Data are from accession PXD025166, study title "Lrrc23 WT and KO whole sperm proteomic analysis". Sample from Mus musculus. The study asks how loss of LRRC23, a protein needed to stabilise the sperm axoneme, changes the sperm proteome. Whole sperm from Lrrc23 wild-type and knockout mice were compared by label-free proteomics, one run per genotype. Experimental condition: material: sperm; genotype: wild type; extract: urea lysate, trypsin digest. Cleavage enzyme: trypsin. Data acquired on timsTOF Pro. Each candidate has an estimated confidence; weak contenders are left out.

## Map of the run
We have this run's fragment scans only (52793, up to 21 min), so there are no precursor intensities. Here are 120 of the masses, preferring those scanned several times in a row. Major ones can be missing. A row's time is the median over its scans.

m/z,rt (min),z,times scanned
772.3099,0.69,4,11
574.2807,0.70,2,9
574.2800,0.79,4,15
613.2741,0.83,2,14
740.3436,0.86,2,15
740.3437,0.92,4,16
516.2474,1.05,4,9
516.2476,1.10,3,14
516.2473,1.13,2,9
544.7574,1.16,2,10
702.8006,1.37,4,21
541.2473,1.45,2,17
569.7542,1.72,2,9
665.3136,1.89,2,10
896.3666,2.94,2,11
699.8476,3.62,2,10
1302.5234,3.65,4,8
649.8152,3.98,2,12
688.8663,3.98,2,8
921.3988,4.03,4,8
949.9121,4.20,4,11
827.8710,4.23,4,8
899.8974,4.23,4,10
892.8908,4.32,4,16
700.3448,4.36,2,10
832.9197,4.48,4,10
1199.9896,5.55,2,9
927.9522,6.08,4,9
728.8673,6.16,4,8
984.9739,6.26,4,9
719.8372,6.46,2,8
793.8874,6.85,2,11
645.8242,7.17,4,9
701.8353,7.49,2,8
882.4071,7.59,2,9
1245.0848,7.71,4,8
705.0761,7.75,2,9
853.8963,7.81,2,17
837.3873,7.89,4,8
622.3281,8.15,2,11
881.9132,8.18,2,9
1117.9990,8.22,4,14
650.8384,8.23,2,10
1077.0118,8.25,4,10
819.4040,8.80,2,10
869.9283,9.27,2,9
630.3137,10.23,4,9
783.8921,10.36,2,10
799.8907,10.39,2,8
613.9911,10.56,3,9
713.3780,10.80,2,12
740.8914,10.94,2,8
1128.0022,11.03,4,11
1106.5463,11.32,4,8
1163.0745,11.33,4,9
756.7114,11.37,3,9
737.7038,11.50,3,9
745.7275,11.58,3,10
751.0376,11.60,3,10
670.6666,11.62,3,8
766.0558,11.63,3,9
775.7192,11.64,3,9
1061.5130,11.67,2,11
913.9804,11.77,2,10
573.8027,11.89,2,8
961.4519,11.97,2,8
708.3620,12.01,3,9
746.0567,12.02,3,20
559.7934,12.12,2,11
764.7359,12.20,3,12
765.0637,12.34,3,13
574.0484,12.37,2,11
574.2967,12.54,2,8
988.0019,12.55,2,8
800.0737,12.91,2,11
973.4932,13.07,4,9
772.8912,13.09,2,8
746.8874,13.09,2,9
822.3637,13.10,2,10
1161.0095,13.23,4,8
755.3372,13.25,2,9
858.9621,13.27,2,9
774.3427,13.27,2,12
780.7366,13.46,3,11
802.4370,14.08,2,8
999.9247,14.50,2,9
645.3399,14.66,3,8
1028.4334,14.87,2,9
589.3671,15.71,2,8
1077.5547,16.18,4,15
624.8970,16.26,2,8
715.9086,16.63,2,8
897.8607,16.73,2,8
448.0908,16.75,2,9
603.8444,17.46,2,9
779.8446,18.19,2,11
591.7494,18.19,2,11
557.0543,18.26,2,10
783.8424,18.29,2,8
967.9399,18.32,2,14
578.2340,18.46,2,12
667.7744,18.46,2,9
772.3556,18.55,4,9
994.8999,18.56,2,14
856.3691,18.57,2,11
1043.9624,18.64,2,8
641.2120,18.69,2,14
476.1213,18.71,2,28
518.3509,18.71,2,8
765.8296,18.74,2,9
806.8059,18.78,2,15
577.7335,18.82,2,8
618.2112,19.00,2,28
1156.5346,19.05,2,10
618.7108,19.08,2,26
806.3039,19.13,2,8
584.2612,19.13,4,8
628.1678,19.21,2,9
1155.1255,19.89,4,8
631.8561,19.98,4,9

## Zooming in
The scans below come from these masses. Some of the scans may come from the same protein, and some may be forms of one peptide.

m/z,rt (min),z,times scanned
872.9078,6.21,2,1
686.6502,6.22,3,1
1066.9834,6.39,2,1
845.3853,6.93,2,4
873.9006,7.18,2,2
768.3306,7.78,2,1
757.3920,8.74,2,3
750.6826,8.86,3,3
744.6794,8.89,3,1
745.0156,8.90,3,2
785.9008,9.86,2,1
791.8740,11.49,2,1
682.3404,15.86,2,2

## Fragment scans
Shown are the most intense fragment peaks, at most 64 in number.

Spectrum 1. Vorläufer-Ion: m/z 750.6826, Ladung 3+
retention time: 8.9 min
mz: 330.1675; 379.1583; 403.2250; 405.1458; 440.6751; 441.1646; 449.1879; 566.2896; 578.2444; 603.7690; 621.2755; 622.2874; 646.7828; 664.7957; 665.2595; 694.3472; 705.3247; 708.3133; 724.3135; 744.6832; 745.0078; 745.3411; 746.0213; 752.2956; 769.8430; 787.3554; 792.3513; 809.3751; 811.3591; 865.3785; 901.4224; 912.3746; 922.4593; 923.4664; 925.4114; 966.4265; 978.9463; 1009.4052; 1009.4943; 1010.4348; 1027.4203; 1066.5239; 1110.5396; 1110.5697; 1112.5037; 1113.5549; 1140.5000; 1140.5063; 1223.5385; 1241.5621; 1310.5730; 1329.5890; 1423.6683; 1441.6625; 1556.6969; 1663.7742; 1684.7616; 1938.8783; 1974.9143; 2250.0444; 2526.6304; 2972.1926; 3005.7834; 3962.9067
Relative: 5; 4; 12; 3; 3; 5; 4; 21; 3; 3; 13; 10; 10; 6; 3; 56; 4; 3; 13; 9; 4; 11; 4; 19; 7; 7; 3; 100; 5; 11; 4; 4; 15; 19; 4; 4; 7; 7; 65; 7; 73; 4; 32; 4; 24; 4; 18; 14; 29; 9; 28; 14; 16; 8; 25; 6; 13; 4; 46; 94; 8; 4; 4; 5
Identified fragments: 809.3751 -> y6 | 2250.0444 -> p | 1027.4203 -> b9 | 1009.4943 -> y8 | 694.3472 -> y5 | 1974.9143 -> y17 | 1110.5396 -> y9 | 1223.5385 -> b11-H2O | 1310.5730 -> b12-H2O | 1556.6969 -> b14 | 1112.5037 -> a10 | 566.2896 -> y4 | 1423.6683 -> b13-H2O | 922.4593 -> y7 | 1140.5063 -> b10 | 621.2755 -> b11 2+ | 724.3135 -> b6 | 1684.7616 -> b15 | 403.2250 -> y3 | 744.6832 -> p-H2O 3+ | 1241.5621 -> b11 | 1441.6625 -> b13 | 978.9463 -> y17-H2O 2+ | 769.8430 -> b14-H2O 2+ | 1009.4052 -> b9-H2O | 1663.7742 -> y14 | 664.7957 -> b12 2+ | 330.1675 -> int TDI | 449.1879 -> int SSHH | 745.0078 -> p-NH3 3+ | 792.3513 -> y6-NH3
Likeliest peptide: FQSSHHSTDITSLDQYVER
Estimated confidence: very high
Alternatives: none found

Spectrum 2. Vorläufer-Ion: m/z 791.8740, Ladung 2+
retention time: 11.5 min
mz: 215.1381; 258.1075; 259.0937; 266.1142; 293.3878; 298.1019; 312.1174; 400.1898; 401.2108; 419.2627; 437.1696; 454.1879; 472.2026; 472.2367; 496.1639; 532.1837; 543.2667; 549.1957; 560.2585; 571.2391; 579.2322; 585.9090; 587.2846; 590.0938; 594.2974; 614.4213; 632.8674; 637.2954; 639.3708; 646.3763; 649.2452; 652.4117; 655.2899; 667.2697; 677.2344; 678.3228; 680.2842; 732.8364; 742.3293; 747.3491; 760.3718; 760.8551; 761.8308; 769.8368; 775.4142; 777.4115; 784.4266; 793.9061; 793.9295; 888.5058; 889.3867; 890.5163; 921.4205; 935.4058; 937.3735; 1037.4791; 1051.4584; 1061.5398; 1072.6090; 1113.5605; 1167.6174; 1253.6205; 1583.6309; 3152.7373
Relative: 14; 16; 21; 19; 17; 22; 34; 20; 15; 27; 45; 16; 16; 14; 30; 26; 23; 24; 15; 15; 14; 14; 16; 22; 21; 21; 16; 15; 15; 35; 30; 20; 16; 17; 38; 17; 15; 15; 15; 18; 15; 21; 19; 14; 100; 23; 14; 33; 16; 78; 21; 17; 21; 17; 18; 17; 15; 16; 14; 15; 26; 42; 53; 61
Identified fragments: 775.4142 -> y6 | 888.5058 -> y7 | 1253.6205 -> y10 | 677.2344 -> b6-H2O | 646.3763 -> y5 | 312.1174 -> b3-H2O | 532.1837 -> b5 | 259.0937 -> b2 | 937.3735 -> b8
Likeliest peptide: EEASDYLELD[+57.0215]TIK
Estimated confidence: moderate
Alternatives: none found

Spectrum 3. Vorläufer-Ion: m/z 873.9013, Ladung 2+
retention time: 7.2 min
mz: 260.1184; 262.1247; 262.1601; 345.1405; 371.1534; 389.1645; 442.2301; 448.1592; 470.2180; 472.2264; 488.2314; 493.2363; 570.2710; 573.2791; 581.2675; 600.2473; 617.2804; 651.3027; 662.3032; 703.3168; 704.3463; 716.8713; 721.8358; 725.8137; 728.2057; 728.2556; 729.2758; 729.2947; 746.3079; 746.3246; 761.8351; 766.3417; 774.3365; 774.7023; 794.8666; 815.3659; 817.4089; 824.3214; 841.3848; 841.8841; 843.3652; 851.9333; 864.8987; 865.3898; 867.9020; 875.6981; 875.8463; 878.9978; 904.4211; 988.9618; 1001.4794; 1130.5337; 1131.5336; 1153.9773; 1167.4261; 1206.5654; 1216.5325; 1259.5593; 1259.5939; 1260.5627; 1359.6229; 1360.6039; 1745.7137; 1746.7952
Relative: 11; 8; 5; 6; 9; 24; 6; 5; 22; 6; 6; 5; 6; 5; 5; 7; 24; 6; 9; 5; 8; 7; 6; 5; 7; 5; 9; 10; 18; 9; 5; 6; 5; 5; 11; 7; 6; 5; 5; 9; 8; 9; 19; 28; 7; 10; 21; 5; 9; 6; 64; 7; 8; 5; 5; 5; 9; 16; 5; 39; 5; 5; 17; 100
Identified fragments: 1746.7952 -> p | 1001.4794 -> y9 | 865.3898 -> p-NH3 2+ | 617.2804 -> b5 | 389.1645 -> b3 | 470.2180 -> b4-H2O | 864.8987 -> p-H2O 2+ | 1259.5593 -> y11 | 794.8666 -> y14 2+ | 746.3246 -> b6 | 904.4211 -> y8 | 371.1534 -> b3-H2O | 662.3032 -> y6 | 1131.5336 -> y10 M+1 | 843.3652 -> b7 | 1130.5337 -> y10 | 721.8358 -> y13-NH3 2+ | 488.2314 -> b4
Likeliest peptide: [+57.0215]-TETVEEPLEEDEAAK
Estimated confidence: moderate
Alternatives: TE[+57.0215]TVEEPLEEDEAAK [very low]

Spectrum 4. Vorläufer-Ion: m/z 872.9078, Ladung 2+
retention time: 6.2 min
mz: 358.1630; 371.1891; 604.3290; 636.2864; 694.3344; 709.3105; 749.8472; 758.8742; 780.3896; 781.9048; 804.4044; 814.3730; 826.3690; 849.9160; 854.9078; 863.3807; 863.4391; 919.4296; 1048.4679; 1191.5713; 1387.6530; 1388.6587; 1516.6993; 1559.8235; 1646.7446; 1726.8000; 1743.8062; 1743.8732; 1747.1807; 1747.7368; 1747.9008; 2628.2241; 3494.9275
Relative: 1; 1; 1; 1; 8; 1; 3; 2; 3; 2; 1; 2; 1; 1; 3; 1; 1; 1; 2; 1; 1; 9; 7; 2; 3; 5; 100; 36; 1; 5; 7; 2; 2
Identified fragments: 694.3344 -> y12 2+ | 1516.6993 -> y13 | 749.8472 -> y13-H2O 2+ | 1048.4679 -> y9 | 814.3730 -> y14-H2O 2+ | 919.4296 -> y8 | 804.4044 -> y7 | 358.1630 -> b3 | 826.3690 -> b7 | 604.3290 -> y5 | 1387.6530 -> y12
Likeliest peptide: VEEPLEEDEAAKEEK
Estimated confidence: high
Alternatives: none found

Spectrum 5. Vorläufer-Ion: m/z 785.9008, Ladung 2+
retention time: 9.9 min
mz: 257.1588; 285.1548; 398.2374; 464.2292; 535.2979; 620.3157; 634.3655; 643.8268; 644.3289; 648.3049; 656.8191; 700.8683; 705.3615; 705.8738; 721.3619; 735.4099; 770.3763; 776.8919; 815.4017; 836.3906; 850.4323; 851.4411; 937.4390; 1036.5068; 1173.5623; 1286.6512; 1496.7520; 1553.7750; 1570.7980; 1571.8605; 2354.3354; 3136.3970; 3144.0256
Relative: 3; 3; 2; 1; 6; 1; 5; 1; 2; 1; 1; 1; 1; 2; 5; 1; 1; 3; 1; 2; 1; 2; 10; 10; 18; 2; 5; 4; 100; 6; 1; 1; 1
Identified fragments: 1570.7980 -> p | 1173.5623 -> y11 | 937.4390 -> y9 | 1036.5068 -> y10 | 535.2979 -> b4 | 721.3619 -> y7 | 634.3655 -> b5 | 257.1588 -> a2 | 285.1548 -> b2 | 776.8919 -> p-H2O 2+ | 836.3906 -> y8 | 644.3289 -> y12 2+ M+1 | 398.2374 -> b3 | 1286.6512 -> y12 | 643.8268 -> y12 2+ | 464.2292 -> y4 | 735.4099 -> b6 | 850.4323 -> b7 | 620.3157 -> y6
Likeliest peptide: [+57.0215]-NLLHVTDTGVGMTR
Estimated confidence: moderate
Alternatives: none found

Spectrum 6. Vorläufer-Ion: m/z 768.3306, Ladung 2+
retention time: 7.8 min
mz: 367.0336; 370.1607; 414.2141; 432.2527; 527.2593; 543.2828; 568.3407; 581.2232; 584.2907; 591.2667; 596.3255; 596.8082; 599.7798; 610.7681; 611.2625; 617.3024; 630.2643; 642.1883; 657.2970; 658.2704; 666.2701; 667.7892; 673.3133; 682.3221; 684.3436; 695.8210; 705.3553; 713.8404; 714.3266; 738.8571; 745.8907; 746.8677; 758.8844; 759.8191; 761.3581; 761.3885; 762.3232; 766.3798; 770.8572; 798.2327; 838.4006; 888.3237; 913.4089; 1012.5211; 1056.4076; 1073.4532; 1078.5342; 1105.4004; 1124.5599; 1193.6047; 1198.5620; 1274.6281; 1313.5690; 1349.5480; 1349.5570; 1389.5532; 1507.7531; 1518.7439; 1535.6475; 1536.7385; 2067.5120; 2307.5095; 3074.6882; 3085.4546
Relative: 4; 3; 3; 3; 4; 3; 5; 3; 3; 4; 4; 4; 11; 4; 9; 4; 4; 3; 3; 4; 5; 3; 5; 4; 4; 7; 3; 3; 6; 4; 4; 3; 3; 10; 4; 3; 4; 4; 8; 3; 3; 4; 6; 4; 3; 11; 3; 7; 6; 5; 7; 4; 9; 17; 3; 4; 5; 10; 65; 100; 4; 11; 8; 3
Identified fragments: 1535.6475 -> p | 1073.4532 -> y8 | 759.8191 -> p-NH3 2+ | 913.4089 -> y7 | 666.2701 -> y10-H2O 2+ | 684.3436 -> y5 | 1389.5532 -> b11 | 610.7681 -> y9 2+ | 432.2527 -> y3 | 1056.4076 -> y8-NH3 | 1349.5570 -> y10
Likeliest peptide: SVEFC[+57.0215]NDHDVWK
Estimated confidence: high
Alternatives: none found

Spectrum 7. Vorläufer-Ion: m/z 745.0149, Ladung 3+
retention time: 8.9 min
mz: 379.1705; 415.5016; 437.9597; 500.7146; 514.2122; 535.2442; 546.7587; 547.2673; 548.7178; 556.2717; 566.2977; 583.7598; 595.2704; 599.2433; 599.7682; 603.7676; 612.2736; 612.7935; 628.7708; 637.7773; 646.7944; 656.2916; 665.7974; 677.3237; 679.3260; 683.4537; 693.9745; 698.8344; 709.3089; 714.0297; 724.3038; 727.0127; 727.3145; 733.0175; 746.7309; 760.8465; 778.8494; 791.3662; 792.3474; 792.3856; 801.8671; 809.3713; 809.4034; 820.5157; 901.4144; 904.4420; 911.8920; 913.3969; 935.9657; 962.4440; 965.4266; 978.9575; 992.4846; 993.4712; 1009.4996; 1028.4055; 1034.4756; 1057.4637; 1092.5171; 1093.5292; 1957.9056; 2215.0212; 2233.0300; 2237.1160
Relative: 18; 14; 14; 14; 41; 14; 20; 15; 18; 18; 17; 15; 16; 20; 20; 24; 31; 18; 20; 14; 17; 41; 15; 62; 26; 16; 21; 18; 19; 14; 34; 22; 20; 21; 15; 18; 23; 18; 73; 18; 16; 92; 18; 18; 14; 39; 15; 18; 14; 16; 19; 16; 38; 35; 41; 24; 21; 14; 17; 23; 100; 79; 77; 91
Identified fragments: 1957.9056 -> y17 | 792.3474 -> y6 | 677.3237 -> y5 | 656.2916 -> b12-NH3 2+ | 514.2122 -> b9 2+ | 992.4846 -> y8 | 724.3038 -> b6 | 612.2736 -> b11-H2O 2+ | 778.8494 -> b14 2+ | 1093.5292 -> y9 | 1034.4756 -> y18-H2O 2+ | 965.4266 -> b17 2+ | 566.2977 -> y4 | 547.2673 -> y9 2+
Likeliest peptide: FQSSHHSTDITSLDQ[-17.0265]YVER
Estimated confidence: very low
Alternatives: none found

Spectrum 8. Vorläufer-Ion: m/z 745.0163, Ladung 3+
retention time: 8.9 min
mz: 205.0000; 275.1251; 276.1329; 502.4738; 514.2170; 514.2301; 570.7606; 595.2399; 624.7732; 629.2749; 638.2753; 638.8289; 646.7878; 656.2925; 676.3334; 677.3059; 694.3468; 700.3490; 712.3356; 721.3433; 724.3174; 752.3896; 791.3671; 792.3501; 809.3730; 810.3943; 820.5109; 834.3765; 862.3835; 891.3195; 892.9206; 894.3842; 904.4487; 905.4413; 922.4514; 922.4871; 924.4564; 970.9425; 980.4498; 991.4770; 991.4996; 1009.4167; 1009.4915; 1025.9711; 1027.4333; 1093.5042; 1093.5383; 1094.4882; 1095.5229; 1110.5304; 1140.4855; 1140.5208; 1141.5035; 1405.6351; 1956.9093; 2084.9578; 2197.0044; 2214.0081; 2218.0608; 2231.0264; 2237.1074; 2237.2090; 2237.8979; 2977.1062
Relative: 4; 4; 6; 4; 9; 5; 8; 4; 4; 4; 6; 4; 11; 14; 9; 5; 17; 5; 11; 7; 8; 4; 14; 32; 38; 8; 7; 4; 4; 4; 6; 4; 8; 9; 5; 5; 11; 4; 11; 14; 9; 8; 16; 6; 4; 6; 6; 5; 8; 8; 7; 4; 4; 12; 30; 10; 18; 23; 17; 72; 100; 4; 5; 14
Identified fragments: nothing assigned
Likeliest peptide: unknown

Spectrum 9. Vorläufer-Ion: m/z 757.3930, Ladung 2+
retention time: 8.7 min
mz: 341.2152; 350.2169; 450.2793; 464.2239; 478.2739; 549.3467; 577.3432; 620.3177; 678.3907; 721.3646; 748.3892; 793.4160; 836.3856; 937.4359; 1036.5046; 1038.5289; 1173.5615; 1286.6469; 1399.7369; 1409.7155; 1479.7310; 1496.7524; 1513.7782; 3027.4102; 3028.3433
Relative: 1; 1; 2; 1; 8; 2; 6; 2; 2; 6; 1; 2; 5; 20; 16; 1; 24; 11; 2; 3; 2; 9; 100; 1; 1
Identified fragments: 1513.7782 -> p | 1173.5615 -> y11 | 937.4359 -> y9 | 1036.5046 -> y10 | 1286.6469 -> y12 | 478.2739 -> b4 | 721.3646 -> y7 | 577.3432 -> b5 | 836.3856 -> y8 | 793.4160 -> b7 | 450.2793 -> a4 | 678.3907 -> b6 | 620.3177 -> y6 | 549.3467 -> a5 | 1399.7369 -> y13 | 341.2152 -> b3 | 350.2169 -> int LHV | 748.3892 -> p-H2O 2+ | 464.2239 -> y4
Likeliest peptide: NLLHVTDTGVGMTR
Estimated confidence: very high
Alternatives: none found

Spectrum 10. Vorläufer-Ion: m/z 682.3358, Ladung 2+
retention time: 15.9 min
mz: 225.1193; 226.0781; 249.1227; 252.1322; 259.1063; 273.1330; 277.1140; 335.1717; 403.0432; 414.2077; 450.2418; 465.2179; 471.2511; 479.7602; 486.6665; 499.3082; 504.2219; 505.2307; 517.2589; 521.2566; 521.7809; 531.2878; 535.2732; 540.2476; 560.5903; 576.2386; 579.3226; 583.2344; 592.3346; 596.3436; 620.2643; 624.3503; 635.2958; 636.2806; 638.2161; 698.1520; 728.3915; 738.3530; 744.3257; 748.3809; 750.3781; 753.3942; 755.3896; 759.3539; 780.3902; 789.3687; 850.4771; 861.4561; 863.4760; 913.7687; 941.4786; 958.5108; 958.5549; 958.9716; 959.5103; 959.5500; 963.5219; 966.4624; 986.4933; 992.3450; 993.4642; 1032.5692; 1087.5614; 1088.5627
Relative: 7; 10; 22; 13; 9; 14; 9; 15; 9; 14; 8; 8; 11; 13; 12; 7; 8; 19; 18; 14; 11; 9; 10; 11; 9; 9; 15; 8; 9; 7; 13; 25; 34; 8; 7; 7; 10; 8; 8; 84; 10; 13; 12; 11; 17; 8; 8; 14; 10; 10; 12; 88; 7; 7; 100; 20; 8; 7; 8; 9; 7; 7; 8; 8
Identified fragments: 959.5103 -> y7 M+1 | 958.5108 -> y7 | 748.3809 -> y5 | 635.2958 -> y4 | 624.3503 -> int PLLNW | 249.1227 -> a2 | 335.1717 -> y2 | 521.2566 -> y3 | 861.4561 -> y6 | 479.7602 -> y7 2+ | 941.4786 -> y7-NH3 | 471.2511 -> y7-NH3 2+ | 535.2732 -> y8-H2O 2+ | 259.1063 -> b2-H2O | 277.1140 -> b2 | 1088.5627 -> y8 M+1 | 504.2219 -> y3-NH3 | 1087.5614 -> y8
Likeliest peptide: EFEPLLNWM[+57.0215]K
Estimated confidence: moderate
Alternatives: none found

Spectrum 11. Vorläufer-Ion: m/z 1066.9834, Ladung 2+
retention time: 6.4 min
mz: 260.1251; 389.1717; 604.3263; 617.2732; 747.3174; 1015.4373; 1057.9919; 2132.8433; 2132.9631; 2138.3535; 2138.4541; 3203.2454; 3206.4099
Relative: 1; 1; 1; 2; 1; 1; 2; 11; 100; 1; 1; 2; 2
Identified fragments: 2132.9631 -> p | 1057.9919 -> p-H2O 2+ | 617.2732 -> b5 | 260.1251 -> a2 | 604.3263 -> y5 | 389.1717 -> b3
Likeliest peptide: [+57.0215]-TETVEEPLEEDEAAKEEK
Estimated confidence: very low
Alternatives: none found

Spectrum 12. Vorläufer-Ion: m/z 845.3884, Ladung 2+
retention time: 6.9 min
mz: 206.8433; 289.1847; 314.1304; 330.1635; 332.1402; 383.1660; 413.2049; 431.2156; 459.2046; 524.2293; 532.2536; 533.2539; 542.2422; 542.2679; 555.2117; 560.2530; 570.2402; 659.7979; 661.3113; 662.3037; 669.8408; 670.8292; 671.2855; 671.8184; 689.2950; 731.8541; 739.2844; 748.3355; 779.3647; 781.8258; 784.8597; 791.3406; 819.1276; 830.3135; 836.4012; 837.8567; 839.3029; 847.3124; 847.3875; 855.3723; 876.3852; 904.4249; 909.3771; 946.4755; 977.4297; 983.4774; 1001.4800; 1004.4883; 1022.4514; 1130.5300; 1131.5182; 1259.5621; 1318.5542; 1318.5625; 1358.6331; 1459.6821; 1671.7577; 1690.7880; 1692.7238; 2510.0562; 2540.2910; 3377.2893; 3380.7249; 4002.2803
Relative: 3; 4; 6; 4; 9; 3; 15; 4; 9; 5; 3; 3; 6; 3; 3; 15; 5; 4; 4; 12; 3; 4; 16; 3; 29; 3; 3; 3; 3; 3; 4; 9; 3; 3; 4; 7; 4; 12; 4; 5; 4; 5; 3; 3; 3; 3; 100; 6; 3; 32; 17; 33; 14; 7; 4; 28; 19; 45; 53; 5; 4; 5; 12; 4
Identified fragments: 1001.4800 -> y9 | 1259.5621 -> y11 | 1130.5300 -> y10 | 689.2950 -> b6 | 1459.6821 -> y13 | 671.2855 -> b6-H2O | 413.2049 -> b4-H2O | 560.2530 -> b5 | 662.3037 -> y6 | 332.1402 -> b3 | 791.3406 -> y7 | 459.2046 -> int ETVE | 542.2422 -> b5-H2O | 314.1304 -> b3-H2O | 904.4249 -> y8 | 330.1635 -> int ETV | 1358.6331 -> y12 | 431.2156 -> b4 | 289.1847 -> y3 | 533.2539 -> y5 | 983.4774 -> y9-H2O
Likeliest peptide: TETVEEPLEEDEAAK
Estimated confidence: very high
Alternatives: none found

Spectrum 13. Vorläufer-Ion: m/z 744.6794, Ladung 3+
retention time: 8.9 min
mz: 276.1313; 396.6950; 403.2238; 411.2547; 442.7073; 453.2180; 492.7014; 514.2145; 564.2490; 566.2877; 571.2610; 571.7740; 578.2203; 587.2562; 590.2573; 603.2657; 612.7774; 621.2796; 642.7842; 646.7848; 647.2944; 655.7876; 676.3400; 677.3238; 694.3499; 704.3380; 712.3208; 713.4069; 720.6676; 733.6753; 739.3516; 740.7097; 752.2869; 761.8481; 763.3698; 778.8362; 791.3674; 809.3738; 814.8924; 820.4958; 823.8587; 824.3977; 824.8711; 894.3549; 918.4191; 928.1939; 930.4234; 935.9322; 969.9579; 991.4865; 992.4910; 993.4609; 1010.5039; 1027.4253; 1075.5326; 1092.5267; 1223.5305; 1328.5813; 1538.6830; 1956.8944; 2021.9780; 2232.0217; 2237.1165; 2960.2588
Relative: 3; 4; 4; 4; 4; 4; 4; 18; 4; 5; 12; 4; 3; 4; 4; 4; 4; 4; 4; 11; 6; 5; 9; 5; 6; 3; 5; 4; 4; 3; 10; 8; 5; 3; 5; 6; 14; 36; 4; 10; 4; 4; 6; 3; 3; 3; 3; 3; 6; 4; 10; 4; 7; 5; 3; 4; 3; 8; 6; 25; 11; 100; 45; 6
Identified fragments: nothing assigned
Likeliest peptide: unknown

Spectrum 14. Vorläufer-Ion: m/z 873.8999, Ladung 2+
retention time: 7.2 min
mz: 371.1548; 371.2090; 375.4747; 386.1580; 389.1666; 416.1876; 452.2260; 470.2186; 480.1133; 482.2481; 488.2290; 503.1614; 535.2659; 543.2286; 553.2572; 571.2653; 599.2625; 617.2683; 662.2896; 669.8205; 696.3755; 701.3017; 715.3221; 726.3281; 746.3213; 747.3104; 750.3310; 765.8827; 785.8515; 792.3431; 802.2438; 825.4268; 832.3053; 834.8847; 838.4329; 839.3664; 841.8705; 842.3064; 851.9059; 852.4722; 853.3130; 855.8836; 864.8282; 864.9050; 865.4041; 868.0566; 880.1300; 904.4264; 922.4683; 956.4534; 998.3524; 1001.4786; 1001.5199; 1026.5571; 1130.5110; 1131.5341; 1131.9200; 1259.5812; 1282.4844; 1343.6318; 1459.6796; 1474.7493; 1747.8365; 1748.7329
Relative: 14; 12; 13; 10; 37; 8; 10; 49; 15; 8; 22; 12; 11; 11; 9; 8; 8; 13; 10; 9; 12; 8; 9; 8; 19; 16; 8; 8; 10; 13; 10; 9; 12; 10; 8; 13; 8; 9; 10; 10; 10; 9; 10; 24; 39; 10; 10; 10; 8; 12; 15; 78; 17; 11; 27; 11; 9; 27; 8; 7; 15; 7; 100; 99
Relative to scan 12, this peptide measures about 57.02 Da heavier. The peaks in common include that scan's y6, y8, y9, y10, y11 and y13. Shifted by that mass: that scan's b3 to 389.1666, b4 to 488.2290, b5 to 617.2683, b6 to 746.3213.
Identified fragments: 1001.4786 -> y9 | 470.2186 -> b4-H2O | 865.4041 -> p-H2O 2+ M+1 | 389.1666 -> b3 | 1130.5110 -> y10 | 1259.5812 -> y11 | 864.9050 -> p-H2O 2+ | 488.2290 -> b4 | 746.3213 -> b6 | 1459.6796 -> y13 | 371.1548 -> b3-H2O | 617.2683 -> b5 | 503.1614 -> int EEDE | 956.4534 -> b8 | 785.8515 -> y14-H2O 2+ | 904.4264 -> y8 | 662.2896 -> y6 | 599.2625 -> b5-H2O
Likeliest peptide: [+57.0215]-TETVEEPLEEDEAAK
Estimated confidence: moderate
Alternatives: none found

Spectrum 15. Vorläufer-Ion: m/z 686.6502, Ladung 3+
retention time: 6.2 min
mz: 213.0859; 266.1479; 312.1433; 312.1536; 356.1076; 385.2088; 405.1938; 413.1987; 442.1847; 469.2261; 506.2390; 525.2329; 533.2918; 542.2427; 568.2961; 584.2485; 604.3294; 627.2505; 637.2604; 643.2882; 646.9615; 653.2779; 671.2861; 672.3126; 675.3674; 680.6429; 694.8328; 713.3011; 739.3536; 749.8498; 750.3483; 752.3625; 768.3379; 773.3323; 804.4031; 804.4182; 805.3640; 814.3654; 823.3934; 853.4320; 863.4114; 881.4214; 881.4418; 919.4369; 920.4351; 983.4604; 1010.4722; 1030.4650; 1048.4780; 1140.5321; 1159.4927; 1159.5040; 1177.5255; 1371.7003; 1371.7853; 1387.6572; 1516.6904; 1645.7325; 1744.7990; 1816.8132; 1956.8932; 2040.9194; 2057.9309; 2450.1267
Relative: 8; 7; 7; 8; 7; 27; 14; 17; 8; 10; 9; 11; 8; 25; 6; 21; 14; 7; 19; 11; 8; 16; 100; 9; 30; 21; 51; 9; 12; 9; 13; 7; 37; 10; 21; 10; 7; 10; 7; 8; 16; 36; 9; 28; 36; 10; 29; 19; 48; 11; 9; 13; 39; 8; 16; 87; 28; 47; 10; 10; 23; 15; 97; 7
Identified fragments: 671.2861 -> b6 | 2057.9309 -> p | 1387.6572 -> y12 | 1048.4780 -> y9 | 1177.5255 -> y10 | 768.3379 -> b7 | 881.4214 -> b8 | 675.3674 -> y6 | 1010.4722 -> b9 | 919.4369 -> y8 | 542.2427 -> b5-H2O | 1956.8932 -> y17 | 680.6429 -> p-H2O 3+ | 804.4031 -> y7 | 1030.4650 -> y9-H2O | 413.1987 -> b4-H2O | 863.4114 -> b8-H2O | 653.2779 -> b6-H2O | 405.1938 -> y3 | 604.3294 -> y5 | 750.3483 -> y13 2+ M+1 | 1159.5040 -> y10-H2O | 643.2882 -> a6 | 469.2261 -> int PLEE | 814.3654 -> y14 2+ | 713.3011 -> int PLEEDE | 749.8498 -> y13 2+ | 213.0859 -> b2-H2O | 853.4320 -> a8 | 533.2918 -> y4 | 805.3640 -> y14-H2O 2+
Likeliest peptide: TETVEE[-18.0106]PLEEDEAAKEEK
Estimated confidence: very low
Alternatives: T[-18.0106]ETVEEPLEEDEAAKEEK [very low]; TETVE[-18.0106]EPLEEDEAAKEEK [very low]; TE[-18.0106]TVEEPLEEDEAAKEEK [very low]

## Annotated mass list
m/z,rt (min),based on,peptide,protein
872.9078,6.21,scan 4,VEEPLEEDEAAKEEK,Hsp90b1
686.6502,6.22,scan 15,TETVEE[-18.0106]PLEEDEAAKEEK (site uncertain),Hsp90b1
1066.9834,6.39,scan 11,[+57.0215]-TETVEEPLEEDEAAKEEK (only a guess),"Hsp90b1, if the peptide is right"
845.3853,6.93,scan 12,TETVEEPLEEDEAAK,Hsp90b1
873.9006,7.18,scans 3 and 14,[+57.0215]-TETVEEPLEEDEAAK (uncertain),"Hsp90b1, if the peptide is right"
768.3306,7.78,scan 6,SVEFC[+57.0215]NDHDVWK,Ift70b (or a close relative)
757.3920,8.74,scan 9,NLLHVTDTGVGMTR,Hsp90b1
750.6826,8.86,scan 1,FQSSHHSTDITSLDQYVER,Hsp90b1
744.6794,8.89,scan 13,unknown,-
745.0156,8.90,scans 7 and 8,FQSSHHSTDITSLDQ[-17.0265]YVER (only a guess),"Hsp90b1, if the peptide is right"
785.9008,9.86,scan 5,[+57.0215]-NLLHVTDTGVGMTR (uncertain),"Hsp90b1, if the peptide is right"
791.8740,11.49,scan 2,EEASDYLELD[+57.0215]TIK (uncertain),"Hsp90b1, if the peptide is right"
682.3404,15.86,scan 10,EFEPLLNWM[+57.0215]K (uncertain),"Hsp90b1, if the peptide is right"

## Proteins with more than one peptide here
- Scans 1, 4, 9, 12 and 15: 5 peptides of Endoplasmin (Hsp90b1, P08113). These scans cover residues 143-156, 286-303 and 512-530 of its 802 residues. Scans 2, 3, 5, 7, 10, 11 and 14 may belong here too.